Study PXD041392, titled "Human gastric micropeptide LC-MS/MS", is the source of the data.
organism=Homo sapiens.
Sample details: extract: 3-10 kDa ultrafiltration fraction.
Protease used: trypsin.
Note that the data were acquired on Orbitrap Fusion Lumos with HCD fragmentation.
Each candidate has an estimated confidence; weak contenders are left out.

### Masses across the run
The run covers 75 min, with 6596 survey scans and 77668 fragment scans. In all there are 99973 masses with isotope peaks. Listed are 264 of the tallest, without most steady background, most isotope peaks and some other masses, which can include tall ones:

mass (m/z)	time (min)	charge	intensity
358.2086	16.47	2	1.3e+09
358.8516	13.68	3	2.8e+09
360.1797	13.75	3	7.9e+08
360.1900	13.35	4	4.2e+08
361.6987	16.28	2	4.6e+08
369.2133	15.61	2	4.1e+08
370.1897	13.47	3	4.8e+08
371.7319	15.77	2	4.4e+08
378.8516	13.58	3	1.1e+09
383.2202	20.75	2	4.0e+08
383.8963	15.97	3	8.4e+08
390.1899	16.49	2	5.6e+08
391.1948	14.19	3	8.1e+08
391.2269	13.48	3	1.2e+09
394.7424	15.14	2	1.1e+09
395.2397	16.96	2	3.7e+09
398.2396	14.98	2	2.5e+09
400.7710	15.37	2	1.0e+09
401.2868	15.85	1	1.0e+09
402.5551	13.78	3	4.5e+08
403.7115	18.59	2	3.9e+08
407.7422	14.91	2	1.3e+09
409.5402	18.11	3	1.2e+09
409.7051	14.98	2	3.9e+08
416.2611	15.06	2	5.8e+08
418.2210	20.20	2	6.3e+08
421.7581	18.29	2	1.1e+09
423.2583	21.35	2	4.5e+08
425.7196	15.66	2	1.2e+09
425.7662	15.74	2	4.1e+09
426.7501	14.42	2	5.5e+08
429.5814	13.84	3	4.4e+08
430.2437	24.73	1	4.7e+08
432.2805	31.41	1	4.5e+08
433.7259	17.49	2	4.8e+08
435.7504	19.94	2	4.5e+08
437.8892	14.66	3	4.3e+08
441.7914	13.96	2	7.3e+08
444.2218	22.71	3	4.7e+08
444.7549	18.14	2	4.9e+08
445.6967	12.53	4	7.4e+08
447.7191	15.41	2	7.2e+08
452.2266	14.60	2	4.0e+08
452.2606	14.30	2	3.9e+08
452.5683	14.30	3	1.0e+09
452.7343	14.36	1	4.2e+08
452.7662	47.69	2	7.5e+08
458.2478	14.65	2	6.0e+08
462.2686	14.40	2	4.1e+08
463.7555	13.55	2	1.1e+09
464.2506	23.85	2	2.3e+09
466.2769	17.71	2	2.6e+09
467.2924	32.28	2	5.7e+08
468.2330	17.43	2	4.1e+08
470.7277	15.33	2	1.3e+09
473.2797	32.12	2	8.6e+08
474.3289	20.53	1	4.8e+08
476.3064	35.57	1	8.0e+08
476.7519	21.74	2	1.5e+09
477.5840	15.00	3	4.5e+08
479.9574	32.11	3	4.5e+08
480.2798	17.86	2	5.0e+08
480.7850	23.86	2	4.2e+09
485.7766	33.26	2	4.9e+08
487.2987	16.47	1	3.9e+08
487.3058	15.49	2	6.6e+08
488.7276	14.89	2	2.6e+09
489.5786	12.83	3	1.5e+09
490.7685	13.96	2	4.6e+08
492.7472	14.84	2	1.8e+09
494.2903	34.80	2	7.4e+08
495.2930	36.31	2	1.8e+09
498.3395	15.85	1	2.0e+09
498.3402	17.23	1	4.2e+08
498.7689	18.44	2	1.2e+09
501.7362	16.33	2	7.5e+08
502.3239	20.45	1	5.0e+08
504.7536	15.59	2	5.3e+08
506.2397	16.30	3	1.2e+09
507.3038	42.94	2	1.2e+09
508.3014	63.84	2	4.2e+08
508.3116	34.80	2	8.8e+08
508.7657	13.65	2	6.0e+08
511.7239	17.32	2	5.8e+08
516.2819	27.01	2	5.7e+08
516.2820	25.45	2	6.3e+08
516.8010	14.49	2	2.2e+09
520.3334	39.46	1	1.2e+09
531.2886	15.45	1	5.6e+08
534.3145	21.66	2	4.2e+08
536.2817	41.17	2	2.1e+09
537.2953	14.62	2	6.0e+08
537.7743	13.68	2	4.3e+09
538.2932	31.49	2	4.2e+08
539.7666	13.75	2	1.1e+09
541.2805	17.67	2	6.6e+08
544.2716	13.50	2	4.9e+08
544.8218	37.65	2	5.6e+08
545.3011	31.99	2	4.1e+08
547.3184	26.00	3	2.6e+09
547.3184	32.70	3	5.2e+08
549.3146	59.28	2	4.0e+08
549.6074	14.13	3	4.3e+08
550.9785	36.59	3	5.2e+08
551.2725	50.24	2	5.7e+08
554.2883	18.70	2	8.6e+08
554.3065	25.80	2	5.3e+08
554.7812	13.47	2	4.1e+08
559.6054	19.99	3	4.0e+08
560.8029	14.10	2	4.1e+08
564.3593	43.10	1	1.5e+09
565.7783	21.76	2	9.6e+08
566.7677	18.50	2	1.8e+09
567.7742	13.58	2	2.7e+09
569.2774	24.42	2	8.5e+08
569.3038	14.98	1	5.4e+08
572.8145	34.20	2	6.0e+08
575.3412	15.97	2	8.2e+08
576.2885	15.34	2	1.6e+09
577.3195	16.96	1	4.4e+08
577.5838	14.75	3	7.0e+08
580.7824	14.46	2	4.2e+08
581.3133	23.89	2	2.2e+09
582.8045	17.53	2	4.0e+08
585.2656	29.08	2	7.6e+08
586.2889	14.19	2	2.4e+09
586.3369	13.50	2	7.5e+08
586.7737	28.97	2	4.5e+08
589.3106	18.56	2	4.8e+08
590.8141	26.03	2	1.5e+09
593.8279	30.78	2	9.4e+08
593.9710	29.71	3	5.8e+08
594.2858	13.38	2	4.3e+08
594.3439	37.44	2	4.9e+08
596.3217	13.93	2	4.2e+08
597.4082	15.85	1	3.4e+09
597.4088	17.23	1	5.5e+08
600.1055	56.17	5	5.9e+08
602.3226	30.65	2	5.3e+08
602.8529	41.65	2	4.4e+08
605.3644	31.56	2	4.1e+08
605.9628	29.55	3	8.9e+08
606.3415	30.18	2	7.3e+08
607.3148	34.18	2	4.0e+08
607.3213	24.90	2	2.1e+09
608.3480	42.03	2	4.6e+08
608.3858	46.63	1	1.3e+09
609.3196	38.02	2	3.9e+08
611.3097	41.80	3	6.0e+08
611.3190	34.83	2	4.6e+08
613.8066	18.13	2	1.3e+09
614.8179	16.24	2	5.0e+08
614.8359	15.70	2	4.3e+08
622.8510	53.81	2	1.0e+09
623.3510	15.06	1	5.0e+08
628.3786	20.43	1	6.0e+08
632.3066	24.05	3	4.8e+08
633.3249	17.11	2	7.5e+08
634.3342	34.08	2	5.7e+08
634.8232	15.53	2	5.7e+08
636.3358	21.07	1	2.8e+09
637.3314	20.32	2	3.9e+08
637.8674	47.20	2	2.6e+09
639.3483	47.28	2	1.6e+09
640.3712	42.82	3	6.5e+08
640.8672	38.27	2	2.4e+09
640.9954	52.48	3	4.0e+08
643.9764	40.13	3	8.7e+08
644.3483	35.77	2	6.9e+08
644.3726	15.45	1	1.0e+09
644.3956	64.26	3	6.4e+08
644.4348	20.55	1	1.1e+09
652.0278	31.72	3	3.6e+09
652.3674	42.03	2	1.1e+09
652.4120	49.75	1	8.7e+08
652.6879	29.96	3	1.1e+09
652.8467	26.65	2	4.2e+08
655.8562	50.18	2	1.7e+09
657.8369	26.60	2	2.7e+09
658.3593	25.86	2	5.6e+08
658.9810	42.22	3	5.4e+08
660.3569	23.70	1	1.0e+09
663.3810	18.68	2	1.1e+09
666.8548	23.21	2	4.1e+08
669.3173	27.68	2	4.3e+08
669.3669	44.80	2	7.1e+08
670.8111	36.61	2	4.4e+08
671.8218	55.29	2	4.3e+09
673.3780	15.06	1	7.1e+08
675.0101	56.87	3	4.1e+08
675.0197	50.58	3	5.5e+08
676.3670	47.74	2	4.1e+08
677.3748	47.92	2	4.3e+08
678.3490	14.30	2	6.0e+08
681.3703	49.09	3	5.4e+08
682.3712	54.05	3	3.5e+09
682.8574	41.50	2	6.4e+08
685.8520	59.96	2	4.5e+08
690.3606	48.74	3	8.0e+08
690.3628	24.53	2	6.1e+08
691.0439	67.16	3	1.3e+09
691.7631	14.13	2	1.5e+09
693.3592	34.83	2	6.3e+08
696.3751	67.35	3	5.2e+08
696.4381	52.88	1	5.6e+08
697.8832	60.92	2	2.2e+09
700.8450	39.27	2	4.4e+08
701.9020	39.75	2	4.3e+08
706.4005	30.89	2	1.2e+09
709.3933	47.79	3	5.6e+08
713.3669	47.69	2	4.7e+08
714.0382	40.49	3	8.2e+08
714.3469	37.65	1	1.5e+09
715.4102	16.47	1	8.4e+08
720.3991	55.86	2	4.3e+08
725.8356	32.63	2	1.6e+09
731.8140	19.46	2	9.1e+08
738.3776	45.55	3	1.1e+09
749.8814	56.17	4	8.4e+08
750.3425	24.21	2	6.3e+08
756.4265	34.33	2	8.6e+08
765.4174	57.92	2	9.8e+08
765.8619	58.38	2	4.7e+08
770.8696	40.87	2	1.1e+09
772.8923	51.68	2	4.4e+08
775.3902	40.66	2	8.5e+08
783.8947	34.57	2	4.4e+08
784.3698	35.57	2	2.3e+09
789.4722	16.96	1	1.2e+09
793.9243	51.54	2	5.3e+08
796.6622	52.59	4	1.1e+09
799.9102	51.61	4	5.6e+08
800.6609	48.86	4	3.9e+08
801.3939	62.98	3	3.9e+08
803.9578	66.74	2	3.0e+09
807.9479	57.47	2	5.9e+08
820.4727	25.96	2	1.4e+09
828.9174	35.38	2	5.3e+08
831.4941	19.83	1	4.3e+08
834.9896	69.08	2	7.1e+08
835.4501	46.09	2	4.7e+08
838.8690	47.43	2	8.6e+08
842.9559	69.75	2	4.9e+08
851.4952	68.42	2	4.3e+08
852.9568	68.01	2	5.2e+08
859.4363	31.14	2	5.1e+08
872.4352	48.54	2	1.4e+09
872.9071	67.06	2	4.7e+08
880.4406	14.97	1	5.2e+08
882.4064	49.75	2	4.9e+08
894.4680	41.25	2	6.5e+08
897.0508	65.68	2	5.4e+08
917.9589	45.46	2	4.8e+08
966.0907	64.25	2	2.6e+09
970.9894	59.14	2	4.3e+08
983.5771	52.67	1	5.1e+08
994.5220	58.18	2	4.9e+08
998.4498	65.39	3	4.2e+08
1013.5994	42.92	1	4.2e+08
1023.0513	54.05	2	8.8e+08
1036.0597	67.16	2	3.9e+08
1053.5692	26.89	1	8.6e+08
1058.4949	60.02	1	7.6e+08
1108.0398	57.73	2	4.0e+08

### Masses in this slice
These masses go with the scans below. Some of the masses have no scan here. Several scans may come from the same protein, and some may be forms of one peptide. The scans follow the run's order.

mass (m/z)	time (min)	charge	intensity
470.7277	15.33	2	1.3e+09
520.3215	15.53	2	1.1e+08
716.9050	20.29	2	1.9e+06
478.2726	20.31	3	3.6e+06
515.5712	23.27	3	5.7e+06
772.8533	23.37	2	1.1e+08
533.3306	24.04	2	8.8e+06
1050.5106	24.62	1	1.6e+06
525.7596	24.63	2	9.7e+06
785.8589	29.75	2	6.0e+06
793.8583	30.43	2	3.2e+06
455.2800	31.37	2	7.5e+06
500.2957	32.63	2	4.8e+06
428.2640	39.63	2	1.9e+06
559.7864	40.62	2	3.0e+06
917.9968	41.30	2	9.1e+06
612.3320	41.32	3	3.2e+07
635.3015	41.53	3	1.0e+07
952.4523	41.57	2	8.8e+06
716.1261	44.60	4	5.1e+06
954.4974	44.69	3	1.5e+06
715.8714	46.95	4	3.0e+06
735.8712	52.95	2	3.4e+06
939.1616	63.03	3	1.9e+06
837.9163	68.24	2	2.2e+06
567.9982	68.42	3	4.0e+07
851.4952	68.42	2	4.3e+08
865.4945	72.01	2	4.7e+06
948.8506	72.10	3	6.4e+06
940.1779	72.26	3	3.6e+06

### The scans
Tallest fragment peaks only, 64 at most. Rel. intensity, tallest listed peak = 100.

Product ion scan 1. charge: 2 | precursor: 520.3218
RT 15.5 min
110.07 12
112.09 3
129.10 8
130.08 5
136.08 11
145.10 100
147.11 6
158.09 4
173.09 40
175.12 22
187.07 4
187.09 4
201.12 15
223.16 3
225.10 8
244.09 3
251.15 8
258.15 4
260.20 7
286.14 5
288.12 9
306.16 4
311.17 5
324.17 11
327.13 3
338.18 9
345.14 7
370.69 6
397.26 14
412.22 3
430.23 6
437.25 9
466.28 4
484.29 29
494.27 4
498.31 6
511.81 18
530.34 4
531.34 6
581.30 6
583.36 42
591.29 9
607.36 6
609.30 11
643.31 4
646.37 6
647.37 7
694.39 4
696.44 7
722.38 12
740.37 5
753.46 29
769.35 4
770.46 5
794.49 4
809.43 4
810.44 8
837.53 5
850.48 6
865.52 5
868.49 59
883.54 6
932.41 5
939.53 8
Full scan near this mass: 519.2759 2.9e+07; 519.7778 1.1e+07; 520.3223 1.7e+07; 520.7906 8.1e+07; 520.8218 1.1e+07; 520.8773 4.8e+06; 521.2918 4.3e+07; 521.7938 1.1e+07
Best hit: RLNVTPLAR (confidence 90%)
Ion assignments:
112.09  imm(R-NH3)
158.09  y1-NH3
175.12  y1
466.28  b4-NH3
511.81  prec-NH3++
770.46  y7
794.49  b7
837.53  a8
865.52  b8
883.54  y8

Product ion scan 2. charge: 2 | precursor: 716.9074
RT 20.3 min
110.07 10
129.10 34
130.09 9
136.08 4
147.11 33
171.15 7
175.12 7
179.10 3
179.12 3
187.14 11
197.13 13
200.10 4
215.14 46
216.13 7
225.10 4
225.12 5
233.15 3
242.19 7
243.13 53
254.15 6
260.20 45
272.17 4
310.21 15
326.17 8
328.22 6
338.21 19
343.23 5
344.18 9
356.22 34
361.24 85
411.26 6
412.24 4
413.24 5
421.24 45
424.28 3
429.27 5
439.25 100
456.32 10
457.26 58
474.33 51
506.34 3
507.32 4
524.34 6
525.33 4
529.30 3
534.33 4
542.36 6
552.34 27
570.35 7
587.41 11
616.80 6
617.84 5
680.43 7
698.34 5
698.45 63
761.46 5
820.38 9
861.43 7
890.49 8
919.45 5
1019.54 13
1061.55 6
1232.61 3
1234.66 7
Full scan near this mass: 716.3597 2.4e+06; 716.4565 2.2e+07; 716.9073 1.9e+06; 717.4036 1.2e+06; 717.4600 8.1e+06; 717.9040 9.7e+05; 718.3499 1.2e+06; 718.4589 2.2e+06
Best hit: VVSKEESIVSSLR (confidence 90%)
Ion assignments:
171.15  a2
175.12  y1
617.84  y11++
761.46  y7
890.49  y8
1019.54  y9
1234.66  y11

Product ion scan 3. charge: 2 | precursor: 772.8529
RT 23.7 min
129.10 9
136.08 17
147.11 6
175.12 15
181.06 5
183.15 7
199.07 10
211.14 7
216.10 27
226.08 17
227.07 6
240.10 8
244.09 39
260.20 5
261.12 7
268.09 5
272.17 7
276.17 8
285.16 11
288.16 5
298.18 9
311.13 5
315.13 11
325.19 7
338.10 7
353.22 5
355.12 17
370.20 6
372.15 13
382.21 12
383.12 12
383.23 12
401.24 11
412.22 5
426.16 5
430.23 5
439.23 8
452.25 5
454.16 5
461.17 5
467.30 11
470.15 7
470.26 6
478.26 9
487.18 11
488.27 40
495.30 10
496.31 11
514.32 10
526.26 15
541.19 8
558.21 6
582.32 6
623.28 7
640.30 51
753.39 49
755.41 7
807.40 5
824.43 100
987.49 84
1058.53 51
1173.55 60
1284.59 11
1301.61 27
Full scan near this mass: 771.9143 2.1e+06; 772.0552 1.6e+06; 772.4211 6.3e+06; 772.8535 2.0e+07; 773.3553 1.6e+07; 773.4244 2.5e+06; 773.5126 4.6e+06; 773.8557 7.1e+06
Best hit: NEQDAYAINSYTR (confidence 99%)
Ion assignments:
136.08  imm(Y)
175.12  y1
216.10  a2
226.08  b2-H2O
227.07  b2-NH3
244.09  b2
276.17  y2
315.13  internal QDA
355.12  b3-NH3
372.15  b3
439.23  y3
470.15  b4-NH3
487.18  b4
526.26  y4
541.19  b5-NH3
558.21  b5
623.28  y5-NH3
640.30  y5
753.39  y6
807.40  y7-NH3
824.43  y7
987.49  y8
1058.53  y9
1173.55  y10
1284.59  y11-NH3
1301.61  y11

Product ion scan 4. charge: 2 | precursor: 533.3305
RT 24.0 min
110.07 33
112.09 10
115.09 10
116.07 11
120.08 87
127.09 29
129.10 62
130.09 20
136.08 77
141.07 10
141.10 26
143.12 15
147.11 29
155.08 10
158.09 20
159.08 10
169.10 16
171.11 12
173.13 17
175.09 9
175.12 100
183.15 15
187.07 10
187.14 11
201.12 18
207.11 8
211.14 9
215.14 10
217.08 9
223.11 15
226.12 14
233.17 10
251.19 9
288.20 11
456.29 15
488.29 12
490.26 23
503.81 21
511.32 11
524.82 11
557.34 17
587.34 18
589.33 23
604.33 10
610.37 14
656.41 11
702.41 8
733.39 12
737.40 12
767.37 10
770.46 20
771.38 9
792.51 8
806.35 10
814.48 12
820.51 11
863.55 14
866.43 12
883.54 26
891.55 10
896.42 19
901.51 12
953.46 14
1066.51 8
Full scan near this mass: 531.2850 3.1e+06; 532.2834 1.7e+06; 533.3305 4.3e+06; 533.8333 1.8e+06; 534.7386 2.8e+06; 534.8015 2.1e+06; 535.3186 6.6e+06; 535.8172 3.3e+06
Against scan 1, the neutral mass is about 26.02 Da heavier. The peaks in common include scan 1's y1, y7 and y8. Moved by the same mass: that scan's b7 to 820.51, b8 to 891.55.
Best hit: [Delta:H(2)C(2)]-RLNVTPLAR (confidence 85%) or something unlisted (confidence 15%)
Ion assignments:
112.09  imm(R-NH3)
158.09  y1-NH3
175.12  y1
456.29  y4
524.82  prec-NH3++
557.34  y5
610.37  b5
656.41  y6
770.46  y7
792.51  a7
820.51  b7
863.55  a8
883.54  y8
891.55  b8

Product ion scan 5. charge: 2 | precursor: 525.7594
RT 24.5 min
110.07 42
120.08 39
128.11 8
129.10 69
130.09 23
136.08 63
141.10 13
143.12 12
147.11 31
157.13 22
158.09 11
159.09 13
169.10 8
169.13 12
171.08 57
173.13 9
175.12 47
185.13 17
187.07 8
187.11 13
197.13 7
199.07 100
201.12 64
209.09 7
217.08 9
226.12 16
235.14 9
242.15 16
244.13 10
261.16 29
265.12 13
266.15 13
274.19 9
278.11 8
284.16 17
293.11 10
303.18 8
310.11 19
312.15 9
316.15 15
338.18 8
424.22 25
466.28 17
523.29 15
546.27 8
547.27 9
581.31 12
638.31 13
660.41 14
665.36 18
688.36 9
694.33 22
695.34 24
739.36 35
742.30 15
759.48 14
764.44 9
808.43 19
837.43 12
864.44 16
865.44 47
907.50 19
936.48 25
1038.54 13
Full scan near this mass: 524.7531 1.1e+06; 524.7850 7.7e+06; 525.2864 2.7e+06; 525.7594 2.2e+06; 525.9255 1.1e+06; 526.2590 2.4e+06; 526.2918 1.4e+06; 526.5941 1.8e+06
Best hit: [Delta:H(2)C(2)]-DGLTDVYNK (confidence 85%) or something unlisted (confidence 15%)
Ion assignments:
129.10  y1-H2O
130.09  y1-NH3
136.08  imm(Y)
147.11  y1
171.08  a2
199.07  b2
244.13  y2-NH3
261.16  y2
284.16  a3
312.15  b3
316.15  internal TDV
424.22  y3
523.29  y4
638.31  y5
739.36  y6

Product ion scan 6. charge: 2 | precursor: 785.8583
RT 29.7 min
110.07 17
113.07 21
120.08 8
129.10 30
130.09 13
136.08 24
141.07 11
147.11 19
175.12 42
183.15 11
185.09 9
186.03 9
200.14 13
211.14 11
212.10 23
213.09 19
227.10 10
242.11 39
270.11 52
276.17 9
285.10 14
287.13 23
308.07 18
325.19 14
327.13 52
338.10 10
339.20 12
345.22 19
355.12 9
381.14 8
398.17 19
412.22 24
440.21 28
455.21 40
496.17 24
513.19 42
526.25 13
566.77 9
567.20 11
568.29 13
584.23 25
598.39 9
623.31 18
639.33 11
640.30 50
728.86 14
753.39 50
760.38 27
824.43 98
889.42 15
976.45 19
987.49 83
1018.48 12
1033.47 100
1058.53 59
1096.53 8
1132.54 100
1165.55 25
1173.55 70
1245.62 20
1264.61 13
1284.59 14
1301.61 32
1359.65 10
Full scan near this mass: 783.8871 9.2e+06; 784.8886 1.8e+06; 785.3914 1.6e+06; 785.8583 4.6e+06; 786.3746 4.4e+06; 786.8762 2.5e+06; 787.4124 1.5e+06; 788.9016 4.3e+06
Relative to scan 3, this peptide measures about 26.01 Da heavier. Recurring here: scan 3's y2, y5, y6, y7, y8, y9, y10 and y11. Shifted by that mass: that scan's b2 to 270.11, b3 to 398.17, b4 to 513.19, b5 to 584.23.
Best hit: [Delta:H(2)C(2)]-NEQDAYAINSYTR (confidence 80%) or something unlisted (confidence 20%)
Ion assignments:
113.07  a1
136.08  imm(Y)
141.07  b1
175.12  y1
242.11  a2
270.11  b2
276.17  y2
381.14  b3-NH3
398.17  b3
496.17  b4-NH3
513.19  b4
567.20  b5-NH3
584.23  b5
640.30  y5
753.39  y6
824.43  y7
987.49  y8
1058.53  y9
1173.55  y10
1284.59  y11-NH3
1301.61  y11

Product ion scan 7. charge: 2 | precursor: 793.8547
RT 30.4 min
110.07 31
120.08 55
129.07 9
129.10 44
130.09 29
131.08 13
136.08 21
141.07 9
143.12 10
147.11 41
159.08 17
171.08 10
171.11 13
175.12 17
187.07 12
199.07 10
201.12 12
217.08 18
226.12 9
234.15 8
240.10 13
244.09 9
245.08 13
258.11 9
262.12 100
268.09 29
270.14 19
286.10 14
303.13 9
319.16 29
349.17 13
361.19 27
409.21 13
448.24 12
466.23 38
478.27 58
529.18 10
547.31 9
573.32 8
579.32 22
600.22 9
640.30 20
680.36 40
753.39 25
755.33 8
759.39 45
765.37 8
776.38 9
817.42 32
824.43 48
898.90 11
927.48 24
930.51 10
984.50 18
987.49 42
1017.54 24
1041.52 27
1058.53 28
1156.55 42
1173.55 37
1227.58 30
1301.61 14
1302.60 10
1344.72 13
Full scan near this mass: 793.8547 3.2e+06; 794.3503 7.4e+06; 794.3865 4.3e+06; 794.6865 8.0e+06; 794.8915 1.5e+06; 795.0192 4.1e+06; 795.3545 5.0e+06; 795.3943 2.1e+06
Against scan 3, the neutral mass is about 42.00 Da heavier. Recurring here: scan 3's y1, y5, y6, y7, y8, y9, y10 and y11. Moved by the same mass: that scan's b2 to 286.10, b4 to 529.18.
Best hit: [Acetyl]-NEQDAYAINSYTR (confidence 80%) or something unlisted (confidence 20%)
Ion assignments:
129.07  a1
136.08  imm(Y)
175.12  y1
258.11  a2
268.09  b2-H2O
286.10  b2
529.18  b4
640.30  y5
753.39  y6
824.43  y7
987.49  y8
1058.53  y9
1173.55  y10
1301.61  y11

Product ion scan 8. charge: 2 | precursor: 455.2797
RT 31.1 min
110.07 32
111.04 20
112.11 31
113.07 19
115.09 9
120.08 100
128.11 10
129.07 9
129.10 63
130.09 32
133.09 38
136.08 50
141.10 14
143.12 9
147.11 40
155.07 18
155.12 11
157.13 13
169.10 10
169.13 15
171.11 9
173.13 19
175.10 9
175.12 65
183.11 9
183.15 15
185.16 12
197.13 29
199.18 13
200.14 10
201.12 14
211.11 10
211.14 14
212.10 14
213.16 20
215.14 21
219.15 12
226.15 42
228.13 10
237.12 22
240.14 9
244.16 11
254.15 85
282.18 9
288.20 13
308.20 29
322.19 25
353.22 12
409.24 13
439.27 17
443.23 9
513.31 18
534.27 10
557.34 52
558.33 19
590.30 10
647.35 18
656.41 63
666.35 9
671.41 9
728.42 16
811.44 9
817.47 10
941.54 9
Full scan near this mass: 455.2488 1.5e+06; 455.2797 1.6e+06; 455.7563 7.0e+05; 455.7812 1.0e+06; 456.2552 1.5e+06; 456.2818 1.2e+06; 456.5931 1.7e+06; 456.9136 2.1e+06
Best hit: no reliable match

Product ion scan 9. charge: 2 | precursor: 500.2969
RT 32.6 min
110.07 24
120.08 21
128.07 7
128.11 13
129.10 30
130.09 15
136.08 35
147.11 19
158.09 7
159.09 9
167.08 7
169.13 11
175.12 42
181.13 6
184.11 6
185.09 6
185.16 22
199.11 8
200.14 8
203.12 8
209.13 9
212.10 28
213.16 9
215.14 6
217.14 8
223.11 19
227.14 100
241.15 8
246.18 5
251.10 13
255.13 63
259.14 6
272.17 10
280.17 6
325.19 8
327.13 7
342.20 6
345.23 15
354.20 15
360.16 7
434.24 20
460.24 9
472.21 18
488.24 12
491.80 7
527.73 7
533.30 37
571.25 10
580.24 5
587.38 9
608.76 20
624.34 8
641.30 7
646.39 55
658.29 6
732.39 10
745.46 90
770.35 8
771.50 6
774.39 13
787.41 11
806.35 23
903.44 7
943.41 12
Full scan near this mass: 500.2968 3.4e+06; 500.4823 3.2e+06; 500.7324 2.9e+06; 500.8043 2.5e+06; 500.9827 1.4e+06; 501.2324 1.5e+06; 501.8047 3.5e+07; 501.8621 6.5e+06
Best hit: [Delta:H(2)C(2)]-EVVIVSATR (confidence 90%)
Ion assignments:
128.07  a1
158.09  y1-NH3
175.12  y1
185.16  internal VI-CO
213.16  internal VI
227.14  a2
255.13  b2
259.14  y2-NH3
354.20  b3
434.24  y4
533.30  y5
646.39  y6
745.46  y7

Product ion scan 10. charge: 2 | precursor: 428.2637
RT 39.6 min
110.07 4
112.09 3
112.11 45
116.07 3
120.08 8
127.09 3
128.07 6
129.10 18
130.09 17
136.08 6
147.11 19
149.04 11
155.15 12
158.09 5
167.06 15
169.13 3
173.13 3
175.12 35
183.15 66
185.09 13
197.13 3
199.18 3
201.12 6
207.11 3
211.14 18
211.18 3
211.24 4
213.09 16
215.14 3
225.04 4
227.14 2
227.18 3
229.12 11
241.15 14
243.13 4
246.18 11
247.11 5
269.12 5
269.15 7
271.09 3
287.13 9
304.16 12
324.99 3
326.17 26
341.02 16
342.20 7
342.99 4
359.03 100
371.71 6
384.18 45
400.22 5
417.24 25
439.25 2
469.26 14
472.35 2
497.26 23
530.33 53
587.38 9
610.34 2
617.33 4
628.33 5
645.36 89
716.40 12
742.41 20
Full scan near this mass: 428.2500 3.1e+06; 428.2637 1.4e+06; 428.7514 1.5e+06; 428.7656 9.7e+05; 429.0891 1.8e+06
Best hit: [Delta:H(2)C(2)]-LEDLIVK (confidence 90%)
Ion assignments:
112.11  a1
129.10  y1-H2O
130.09  y1-NH3
147.11  y1
241.15  a2
246.18  y2
269.15  b2
342.20  internal DLI
384.18  b3
469.26  a4
472.35  y4
497.26  b4
587.38  y5
610.34  b5

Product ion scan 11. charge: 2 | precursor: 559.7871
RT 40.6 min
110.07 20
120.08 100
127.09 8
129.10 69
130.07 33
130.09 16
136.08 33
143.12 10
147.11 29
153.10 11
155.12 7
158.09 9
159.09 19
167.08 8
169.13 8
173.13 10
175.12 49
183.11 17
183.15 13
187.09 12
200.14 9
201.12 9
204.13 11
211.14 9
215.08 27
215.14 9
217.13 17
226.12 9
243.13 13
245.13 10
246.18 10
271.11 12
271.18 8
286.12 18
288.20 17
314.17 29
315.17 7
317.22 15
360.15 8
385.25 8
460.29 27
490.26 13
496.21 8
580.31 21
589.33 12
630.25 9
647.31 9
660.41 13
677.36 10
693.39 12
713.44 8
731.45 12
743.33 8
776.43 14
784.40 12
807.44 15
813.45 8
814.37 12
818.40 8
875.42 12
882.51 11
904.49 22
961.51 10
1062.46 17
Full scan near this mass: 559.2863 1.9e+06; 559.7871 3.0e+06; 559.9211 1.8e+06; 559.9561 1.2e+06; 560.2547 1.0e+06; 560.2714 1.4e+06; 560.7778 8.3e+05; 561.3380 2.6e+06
Best hit: [Delta:H(2)C(2)]-MGPNIYELR (confidence 85%) or something unlisted (confidence 15%)
Ion assignments:
130.07  a1
136.08  imm(Y)
158.09  y1-NH3
175.12  y1
187.09  a2
215.08  b2
271.18  y2-NH3
288.20  y2
580.31  y4
693.39  y5
807.44  y6
904.49  y7
961.51  y8

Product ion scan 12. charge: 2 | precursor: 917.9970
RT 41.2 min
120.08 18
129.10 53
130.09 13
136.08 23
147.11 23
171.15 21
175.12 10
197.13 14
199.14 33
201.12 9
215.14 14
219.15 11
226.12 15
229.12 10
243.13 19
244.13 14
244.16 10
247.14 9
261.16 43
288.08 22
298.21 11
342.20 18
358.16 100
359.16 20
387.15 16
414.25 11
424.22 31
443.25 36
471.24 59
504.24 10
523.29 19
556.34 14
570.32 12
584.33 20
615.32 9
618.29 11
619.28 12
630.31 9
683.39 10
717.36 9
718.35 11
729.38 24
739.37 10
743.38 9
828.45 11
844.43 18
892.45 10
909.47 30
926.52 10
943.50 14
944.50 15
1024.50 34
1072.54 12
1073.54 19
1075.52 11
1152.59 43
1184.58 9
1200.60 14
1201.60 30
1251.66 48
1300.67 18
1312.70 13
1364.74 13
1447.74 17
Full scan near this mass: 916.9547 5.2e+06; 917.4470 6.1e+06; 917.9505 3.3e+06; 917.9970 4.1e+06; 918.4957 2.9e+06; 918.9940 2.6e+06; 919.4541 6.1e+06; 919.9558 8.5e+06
Relative to scan 5, the neutral mass is about 784.48 Da heavier. Shared peaks include that scan's y1, y2, y3, y4 and y6.
Best hit: LEDLIVKDGLTDVYNK (confidence 99%)
Ion assignments:
129.10  y1-H2O
130.09  y1-NH3
136.08  imm(Y)
147.11  y1
201.12  internal DL-CO
215.14  a2
229.12  internal DL
243.13  b2
244.13  y2-NH3
261.16  y2
342.20  internal DLI
358.16  b3
424.22  y3
443.25  a4
471.24  b4
504.24  y9-NH3++
523.29  y4
556.34  a5
584.33  b5
683.39  b6
739.37  y6
892.45  y8-NH3
909.47  y8
926.52  b8
1024.50  y9
1152.59  y10
1251.66  y11
1312.70  b12
1364.74  y12

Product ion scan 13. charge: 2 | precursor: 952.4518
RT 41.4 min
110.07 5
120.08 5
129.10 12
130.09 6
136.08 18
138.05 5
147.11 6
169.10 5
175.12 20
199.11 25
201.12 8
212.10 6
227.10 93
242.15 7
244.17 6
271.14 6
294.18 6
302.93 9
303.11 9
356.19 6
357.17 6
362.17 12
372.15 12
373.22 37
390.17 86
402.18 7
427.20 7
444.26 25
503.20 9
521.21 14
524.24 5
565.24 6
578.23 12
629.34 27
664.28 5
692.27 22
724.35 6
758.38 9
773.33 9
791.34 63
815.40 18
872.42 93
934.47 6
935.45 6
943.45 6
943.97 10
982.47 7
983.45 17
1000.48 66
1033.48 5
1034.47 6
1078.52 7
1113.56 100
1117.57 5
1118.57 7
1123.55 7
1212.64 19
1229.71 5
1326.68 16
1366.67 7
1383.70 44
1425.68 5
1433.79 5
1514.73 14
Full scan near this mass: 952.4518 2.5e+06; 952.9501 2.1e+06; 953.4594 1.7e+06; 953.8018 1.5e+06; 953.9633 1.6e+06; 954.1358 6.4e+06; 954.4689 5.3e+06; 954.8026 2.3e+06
Best hit: [Delta:H(2)C(2)]-EAYMGNVLQGGEGQAPTR (confidence 90%)
Ion assignments:
136.08  imm(Y)
169.10  internal AP
175.12  y1
199.11  a2
227.10  b2
242.15  internal LQ
271.14  internal GNV
303.11  internal MGN
356.19  y3-NH3
362.17  a3
372.15  b3-H2O
373.22  y3
390.17  b3
402.18  internal MGNV
444.26  y4
503.20  b4-H2O
521.21  b4
578.23  b5
629.34  y6
664.28  a6
692.27  b6
758.38  y7
773.33  b7-H2O
791.34  b7
815.40  y8
872.42  y9
943.45  prec-H2O++
982.47  y10-H2O
983.45  y10-NH3
1000.48  y10
1113.56  y11
1212.64  y12
1326.68  y13
1366.67  y14-NH3
1383.70  y14
1514.73  y15

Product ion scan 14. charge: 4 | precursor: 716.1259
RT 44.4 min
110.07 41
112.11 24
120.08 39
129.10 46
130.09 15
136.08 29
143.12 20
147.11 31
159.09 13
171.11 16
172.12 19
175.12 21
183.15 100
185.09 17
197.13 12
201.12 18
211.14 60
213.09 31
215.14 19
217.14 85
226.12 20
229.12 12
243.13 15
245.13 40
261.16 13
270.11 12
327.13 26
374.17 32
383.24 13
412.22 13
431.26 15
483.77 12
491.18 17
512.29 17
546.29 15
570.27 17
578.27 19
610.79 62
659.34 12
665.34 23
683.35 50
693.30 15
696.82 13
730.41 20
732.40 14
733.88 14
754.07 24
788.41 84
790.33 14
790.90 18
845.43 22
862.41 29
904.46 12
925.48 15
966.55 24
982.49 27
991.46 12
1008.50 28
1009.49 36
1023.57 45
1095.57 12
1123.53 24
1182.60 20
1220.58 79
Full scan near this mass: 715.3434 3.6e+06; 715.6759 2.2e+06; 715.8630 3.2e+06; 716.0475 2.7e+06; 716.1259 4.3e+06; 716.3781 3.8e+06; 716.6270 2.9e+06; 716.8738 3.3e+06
Best hit: MLEIDPQKVNINGGAVSLGHPIGMSGAR (confidence 90%)
Ion assignments:
110.07  imm(H)
175.12  y1
217.14  a2
245.13  b2
374.17  b3
578.27  y6
733.88  y16++
754.07  y23+++
788.41  y8
790.90  b15++
904.46  y19++
925.48  y9
982.49  y10
1095.57  y11
1182.60  y12

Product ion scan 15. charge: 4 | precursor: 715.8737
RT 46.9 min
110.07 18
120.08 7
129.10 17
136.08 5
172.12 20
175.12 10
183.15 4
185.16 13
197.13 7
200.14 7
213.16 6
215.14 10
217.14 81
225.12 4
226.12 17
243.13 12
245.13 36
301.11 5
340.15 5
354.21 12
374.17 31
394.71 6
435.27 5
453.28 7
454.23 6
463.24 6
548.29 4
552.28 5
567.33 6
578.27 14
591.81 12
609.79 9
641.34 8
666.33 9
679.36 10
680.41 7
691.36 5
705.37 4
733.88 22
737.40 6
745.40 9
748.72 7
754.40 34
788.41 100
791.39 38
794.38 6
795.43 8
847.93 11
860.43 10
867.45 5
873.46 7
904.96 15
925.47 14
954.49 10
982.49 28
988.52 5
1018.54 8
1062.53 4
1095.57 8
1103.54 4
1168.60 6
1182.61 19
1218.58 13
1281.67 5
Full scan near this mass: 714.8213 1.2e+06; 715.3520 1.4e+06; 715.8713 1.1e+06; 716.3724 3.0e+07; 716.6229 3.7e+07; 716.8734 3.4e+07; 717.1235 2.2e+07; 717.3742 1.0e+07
Best hit: MLEIDP[Oxidation]QKVNIN[Ammonia-loss]GGAVSLGHPIGMSGAR (confidence 40%) or something unlisted (confidence 60%)
Ion assignments:
110.07  imm(H)
175.12  y1
215.14  internal LE-CO
217.14  a2
225.12  internal LE-H2O
243.13  internal LE
245.13  b2
374.17  b3
394.71  y8++
454.23  y9-H2O++
463.24  y9++
548.29  y11++
578.27  y6
591.81  y12++
641.34  y13++
691.36  y7
705.37  y15++
733.88  y16++
788.41  y8
925.47  y9
982.49  y10
1095.57  y11
1182.61  y12
1281.67  y13

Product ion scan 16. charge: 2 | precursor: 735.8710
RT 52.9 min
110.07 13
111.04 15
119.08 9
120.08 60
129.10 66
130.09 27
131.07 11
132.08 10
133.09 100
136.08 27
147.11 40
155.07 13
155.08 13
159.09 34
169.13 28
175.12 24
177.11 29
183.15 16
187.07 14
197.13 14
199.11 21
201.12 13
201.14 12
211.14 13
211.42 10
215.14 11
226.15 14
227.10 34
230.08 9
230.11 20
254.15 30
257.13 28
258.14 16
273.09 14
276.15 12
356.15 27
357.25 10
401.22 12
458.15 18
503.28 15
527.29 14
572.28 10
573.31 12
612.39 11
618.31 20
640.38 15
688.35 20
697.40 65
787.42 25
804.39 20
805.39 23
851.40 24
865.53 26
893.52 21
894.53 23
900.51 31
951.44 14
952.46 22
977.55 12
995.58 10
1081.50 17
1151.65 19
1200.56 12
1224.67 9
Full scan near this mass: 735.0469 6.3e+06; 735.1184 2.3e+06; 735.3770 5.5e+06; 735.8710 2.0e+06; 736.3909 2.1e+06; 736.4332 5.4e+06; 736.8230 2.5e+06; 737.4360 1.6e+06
Best hit: [Acetyl]-ANDDIIVNWVNR (confidence 40%) or something unlisted (confidence 60%)
Ion assignments:
159.09  imm(W)
175.12  y1
458.15  b4
688.35  y5
787.42  y6
900.51  y7

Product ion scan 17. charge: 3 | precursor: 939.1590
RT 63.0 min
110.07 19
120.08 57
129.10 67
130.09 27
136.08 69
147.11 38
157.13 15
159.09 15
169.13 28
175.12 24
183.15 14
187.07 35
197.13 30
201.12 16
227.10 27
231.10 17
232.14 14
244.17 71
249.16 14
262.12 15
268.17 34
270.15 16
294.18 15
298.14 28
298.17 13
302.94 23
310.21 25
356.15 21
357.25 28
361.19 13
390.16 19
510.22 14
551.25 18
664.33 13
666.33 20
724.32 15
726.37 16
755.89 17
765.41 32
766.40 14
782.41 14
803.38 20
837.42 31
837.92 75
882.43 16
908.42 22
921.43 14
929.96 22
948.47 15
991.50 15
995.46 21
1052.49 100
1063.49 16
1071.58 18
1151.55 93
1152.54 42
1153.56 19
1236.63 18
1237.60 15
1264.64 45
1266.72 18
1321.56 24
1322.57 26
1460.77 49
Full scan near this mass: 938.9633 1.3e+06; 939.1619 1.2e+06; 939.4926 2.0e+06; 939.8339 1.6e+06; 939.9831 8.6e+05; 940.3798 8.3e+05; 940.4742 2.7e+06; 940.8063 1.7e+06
Best hit: [Delta:H(2)C(2)]-IQFHNVKPEYLDAYNSLTEAVLPK (confidence 35%) or something unlisted (confidence 65%)
Ion assignments:
110.07  imm(H)
120.08  imm(F)
129.10  y1-H2O
130.09  y1-NH3
136.08  imm(Y)
147.11  y1
244.17  y2
268.17  b2
310.21  internal VLP
357.25  y3
390.16  internal PEY
666.33  b5
755.89  b12++
765.41  b6
782.41  b13-H2O++
921.43  b15-NH3++
929.96  b15++
1071.58  y10
1264.64  b10-H2O

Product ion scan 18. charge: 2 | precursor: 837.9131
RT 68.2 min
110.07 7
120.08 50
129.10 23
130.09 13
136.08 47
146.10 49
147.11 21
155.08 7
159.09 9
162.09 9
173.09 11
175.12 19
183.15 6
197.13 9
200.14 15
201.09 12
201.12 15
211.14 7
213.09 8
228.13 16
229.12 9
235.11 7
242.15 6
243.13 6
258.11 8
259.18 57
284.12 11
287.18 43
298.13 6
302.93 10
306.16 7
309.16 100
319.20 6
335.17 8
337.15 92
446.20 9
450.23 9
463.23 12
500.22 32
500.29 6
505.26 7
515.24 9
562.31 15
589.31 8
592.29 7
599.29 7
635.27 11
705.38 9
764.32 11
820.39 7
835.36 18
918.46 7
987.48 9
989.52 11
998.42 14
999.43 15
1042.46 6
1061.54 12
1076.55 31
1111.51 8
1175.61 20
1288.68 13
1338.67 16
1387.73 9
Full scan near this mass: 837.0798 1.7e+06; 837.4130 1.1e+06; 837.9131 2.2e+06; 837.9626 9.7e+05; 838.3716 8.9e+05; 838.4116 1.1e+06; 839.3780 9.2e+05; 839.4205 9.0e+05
Best hit: [Delta:H(2)C(2)]-YFYVSAEQVVQGMK (confidence 80%) or something unlisted (confidence 20%)
Ion assignments:
120.08  imm(F)
129.10  y1-H2O
130.09  y1-NH3
136.08  imm(Y)
147.11  y1
162.09  a1
173.09  internal AE-CO
200.14  internal QV-CO
201.09  internal AE
228.13  internal QV
258.11  internal EQ
309.16  a2
335.17  y3
337.15  b2
446.20  y4-NH3
463.23  y4
500.22  b3
562.31  y5
599.29  b4
918.46  y8
989.52  y9
1076.55  y10
1175.61  y11
1338.67  y12

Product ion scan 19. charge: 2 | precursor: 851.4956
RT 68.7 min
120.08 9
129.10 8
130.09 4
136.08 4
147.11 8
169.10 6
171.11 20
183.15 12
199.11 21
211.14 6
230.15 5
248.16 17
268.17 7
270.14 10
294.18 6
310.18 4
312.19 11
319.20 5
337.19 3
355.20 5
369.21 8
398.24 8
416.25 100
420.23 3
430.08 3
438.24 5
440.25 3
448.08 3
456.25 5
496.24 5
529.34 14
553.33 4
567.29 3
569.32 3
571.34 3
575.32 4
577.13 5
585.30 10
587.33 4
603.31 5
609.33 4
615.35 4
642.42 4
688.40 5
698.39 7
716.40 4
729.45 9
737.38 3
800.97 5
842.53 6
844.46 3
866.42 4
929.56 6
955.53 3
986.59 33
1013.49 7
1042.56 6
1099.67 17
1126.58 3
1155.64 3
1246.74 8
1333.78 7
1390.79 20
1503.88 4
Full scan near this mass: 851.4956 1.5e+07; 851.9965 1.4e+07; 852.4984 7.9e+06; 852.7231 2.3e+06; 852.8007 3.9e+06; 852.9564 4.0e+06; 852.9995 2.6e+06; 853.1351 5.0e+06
Best hit: TPIGSFLGSLSLLPATK (confidence 99%)
Ion assignments:
120.08  imm(F)
129.10  y1-H2O
130.09  y1-NH3
147.11  y1
169.10  internal PA
171.11  a2
183.15  internal PI-CO
199.11  b2
211.14  internal PI
230.15  y2-H2O
248.16  y2
268.17  internal PIG
270.14  internal PAT
294.18  b3-H2O
312.19  b3
319.20  y3
355.20  internal PIGS
369.21  b4
398.24  y4-H2O
416.25  y4
438.24  b5-H2O
456.25  b5
529.34  y5
575.32  a6
585.30  b6-H2O
603.31  b6
615.35  internal PIGSFL
642.42  y6
688.40  a7
698.39  b7-H2O
716.40  b7
729.45  y7
800.97  y16++
842.53  y8
929.56  y9
955.53  b10-H2O
986.59  y10
1042.56  b11-H2O
1099.67  y11
1155.64  b12-H2O
1246.74  y12
1333.78  y13
1390.79  y14
1503.88  y15

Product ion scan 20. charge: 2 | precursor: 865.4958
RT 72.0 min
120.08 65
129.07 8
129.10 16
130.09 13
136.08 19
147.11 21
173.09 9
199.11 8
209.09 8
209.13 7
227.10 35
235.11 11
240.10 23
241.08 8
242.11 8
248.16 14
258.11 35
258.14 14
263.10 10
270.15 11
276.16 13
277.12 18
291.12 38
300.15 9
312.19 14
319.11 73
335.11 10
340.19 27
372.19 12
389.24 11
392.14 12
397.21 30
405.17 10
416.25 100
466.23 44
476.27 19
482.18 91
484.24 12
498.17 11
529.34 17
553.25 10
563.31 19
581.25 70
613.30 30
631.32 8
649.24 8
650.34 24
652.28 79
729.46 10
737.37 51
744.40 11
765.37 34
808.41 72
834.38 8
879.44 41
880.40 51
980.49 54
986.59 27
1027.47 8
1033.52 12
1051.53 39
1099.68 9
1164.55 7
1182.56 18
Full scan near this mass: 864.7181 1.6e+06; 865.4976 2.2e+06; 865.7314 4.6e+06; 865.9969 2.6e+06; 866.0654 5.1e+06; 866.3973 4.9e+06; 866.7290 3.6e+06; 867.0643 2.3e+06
Relative to scan 19, the neutral mass is about 28.00 Da heavier. The peaks in common include that scan's y1, y2, y4, y5, y7, y10 and y11. Moved by the same mass: that scan's b2 to 227.10, b3 to 340.19, b4 to 397.21, b5 to 484.24, b6 to 631.32.
Best hit: [Formyl]-TPIGSFLGSLSLLPATK (confidence 85%) or something unlisted (confidence 15%)
Ion assignments:
120.08  imm(F)
129.10  y1-H2O
130.09  y1-NH3
147.11  y1
199.11  a2
209.09  b2-H2O
227.10  b2
248.16  y2
258.14  internal IGS
270.15  internal PAT
312.19  a3
340.19  b3
397.21  b4
416.25  y4
466.23  b5-H2O
484.24  b5
529.34  y5
613.30  b6-H2O
631.32  b6
729.46  y7
744.40  b7
986.59  y10
1099.68  y11

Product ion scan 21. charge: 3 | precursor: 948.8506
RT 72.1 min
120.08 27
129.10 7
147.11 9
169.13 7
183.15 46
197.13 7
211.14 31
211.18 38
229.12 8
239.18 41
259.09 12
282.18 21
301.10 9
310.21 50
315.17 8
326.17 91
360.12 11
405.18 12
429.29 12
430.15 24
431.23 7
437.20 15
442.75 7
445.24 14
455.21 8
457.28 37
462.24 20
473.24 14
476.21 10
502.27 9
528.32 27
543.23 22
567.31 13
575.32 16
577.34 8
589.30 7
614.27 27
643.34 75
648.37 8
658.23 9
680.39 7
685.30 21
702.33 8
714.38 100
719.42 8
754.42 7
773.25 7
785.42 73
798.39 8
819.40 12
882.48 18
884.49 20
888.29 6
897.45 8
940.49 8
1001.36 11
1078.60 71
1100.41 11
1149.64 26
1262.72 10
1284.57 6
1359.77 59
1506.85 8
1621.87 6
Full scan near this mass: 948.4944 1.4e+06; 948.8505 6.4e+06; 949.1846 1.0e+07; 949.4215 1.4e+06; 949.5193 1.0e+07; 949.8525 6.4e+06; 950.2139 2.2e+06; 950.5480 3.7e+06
Best hit: [Delta:H(2)C(2)]-IVAFADAAVEPIDFPIAPVYAASMVLK (confidence 90%)
Ion assignments:
120.08  imm(F)
129.10  y1-H2O
147.11  y1
169.13  internal PV-CO
183.15  internal PI-CO
197.13  internal PV
211.14  internal PI
211.18  a2
229.12  internal VE
239.18  b2
282.18  internal PIA
310.21  b3
326.17  internal VEP
405.18  internal AFAD
431.23  internal SMVL
455.21  internal EPID
457.28  b4
502.27  internal PVYAA
528.32  b5
575.32  y11++
577.34  y5
589.30  internal PVYAAS
643.34  b6
648.37  y6
680.39  y13++
714.38  b7
785.42  b8
882.48  y8
884.49  b9
1078.60  y10
1149.64  y11
1262.72  y12
1359.77  y13
1506.85  y14
1621.87  y15

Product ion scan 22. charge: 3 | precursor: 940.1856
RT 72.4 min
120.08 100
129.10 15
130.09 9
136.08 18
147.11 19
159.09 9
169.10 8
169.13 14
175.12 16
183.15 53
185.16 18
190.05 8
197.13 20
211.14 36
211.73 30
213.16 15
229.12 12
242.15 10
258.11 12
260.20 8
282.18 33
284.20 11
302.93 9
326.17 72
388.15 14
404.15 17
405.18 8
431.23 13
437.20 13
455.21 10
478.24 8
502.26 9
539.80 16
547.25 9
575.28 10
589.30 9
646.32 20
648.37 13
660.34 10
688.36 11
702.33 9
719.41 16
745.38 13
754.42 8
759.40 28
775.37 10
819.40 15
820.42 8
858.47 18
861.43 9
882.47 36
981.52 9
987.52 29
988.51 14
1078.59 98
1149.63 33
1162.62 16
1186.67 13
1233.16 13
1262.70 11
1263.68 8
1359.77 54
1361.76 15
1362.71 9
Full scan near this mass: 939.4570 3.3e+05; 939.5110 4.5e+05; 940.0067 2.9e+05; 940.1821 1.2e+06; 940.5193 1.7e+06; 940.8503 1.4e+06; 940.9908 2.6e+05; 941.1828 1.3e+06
Compared with scan 21, this peptide measures about 25.99 Da lighter. The peaks in common include scan 21's y1, y6, y8, y10, y11, y12 and y13.
Best hit: IVAFADAAVEPIDFPIAPVYAASMVLK (confidence 90%)
Ion assignments:
120.08  imm(F)
129.10  y1-H2O
130.09  y1-NH3
136.08  imm(Y)
147.11  y1
169.10  internal AP
169.13  internal PV-CO
183.15  internal PI-CO
185.16  a2
197.13  internal PV
211.14  internal PI
213.16  b2
229.12  internal VE
242.15  internal AAV
258.11  internal ADA
260.20  y2
282.18  internal PIA
284.20  b3
326.17  internal VEP
431.23  internal APVY
455.21  internal EPID
502.26  internal PVYAA
539.80  y10++
589.30  internal PVYAAS
648.37  y6
688.36  b7
719.41  y7
759.40  b8
858.47  b9
882.47  y8
987.52  b10
1078.59  y10
1149.63  y11
1262.70  y12
1359.77  y13

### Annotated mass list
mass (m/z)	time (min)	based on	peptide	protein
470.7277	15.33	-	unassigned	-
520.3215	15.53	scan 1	RLNVTPLAR	ACAT1
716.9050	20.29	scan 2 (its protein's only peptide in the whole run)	VVSKEESIVSSLR	ARFGAP3 (rests on one peptide)
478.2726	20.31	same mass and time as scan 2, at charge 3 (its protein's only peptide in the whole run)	VVSKEESIVSSLR	ARFGAP3 (rests on one peptide)
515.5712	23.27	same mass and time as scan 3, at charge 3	NEQDAYAINSYTR	ACAT1
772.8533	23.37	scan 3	NEQDAYAINSYTR	ACAT1
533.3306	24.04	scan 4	[Delta:H(2)C(2)]-RLNVTPLAR	ACAT1
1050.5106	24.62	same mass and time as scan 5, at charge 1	[Delta:H(2)C(2)]-DGLTDVYNK	ACAT1
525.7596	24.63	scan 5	[Delta:H(2)C(2)]-DGLTDVYNK	ACAT1
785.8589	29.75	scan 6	[Delta:H(2)C(2)]-NEQDAYAINSYTR (uncertain)	ACAT1, if the peptide is right
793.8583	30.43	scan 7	[Acetyl]-NEQDAYAINSYTR (uncertain)	ACAT1, if the peptide is right
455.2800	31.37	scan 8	unassigned	-
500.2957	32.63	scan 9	[Delta:H(2)C(2)]-EVVIVSATR	ACAT1
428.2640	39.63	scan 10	[Delta:H(2)C(2)]-LEDLIVK	ACAT1
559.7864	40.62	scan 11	[Delta:H(2)C(2)]-MGPNIYELR	NIPSNAP1
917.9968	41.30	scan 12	LEDLIVKDGLTDVYNK	ACAT1
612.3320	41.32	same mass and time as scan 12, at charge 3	LEDLIVKDGLTDVYNK	ACAT1
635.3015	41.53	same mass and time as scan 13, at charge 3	[Delta:H(2)C(2)]-EAYMGNVLQGGEGQAPTR	ACAT1
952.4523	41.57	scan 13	[Delta:H(2)C(2)]-EAYMGNVLQGGEGQAPTR	ACAT1
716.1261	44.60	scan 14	MLEIDPQKVNINGGAVSLGHPIGMSGAR	ACAT1
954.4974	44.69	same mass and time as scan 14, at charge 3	MLEIDPQKVNINGGAVSLGHPIGMSGAR	ACAT1
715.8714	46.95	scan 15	MLEIDP[Oxidation]QKVNIN[Ammonia-loss]GGAVSLGHPIGMSGAR (only a guess)	ACAT1, if the peptide is right
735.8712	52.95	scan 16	[Acetyl]-ANDDIIVNWVNR (only a guess)	PLS3, if the peptide is right
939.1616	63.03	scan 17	[Delta:H(2)C(2)]-IQFHNVKPEYLDAYNSLTEAVLPK (only a guess)	NIPSNAP1, if the peptide is right
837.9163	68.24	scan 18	[Delta:H(2)C(2)]-YFYVSAEQVVQGMK (uncertain)	TXNDC12, if the peptide is right
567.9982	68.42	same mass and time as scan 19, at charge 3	TPIGSFLGSLSLLPATK	ACAT1
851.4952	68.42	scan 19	TPIGSFLGSLSLLPATK	ACAT1
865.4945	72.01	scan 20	[Formyl]-TPIGSFLGSLSLLPATK	ACAT1
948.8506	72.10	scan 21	[Delta:H(2)C(2)]-IVAFADAAVEPIDFPIAPVYAASMVLK	ACAT1
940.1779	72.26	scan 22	IVAFADAAVEPIDFPIAPVYAASMVLK	ACAT1

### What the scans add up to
- Scans 1, 3, 4, 5, 9, 10, 12, 13, 14, 19, 20, 21 and 22: 10 peptides of Acetyl-CoA acetyltransferase, mitochondrial (ACAT1, P24752). These scans cover residues 41-66, 88-105, 175-190, 209-221, 303-338 and 366-393 of its 427 residues. Scans 6, 7 and 15 may belong here too.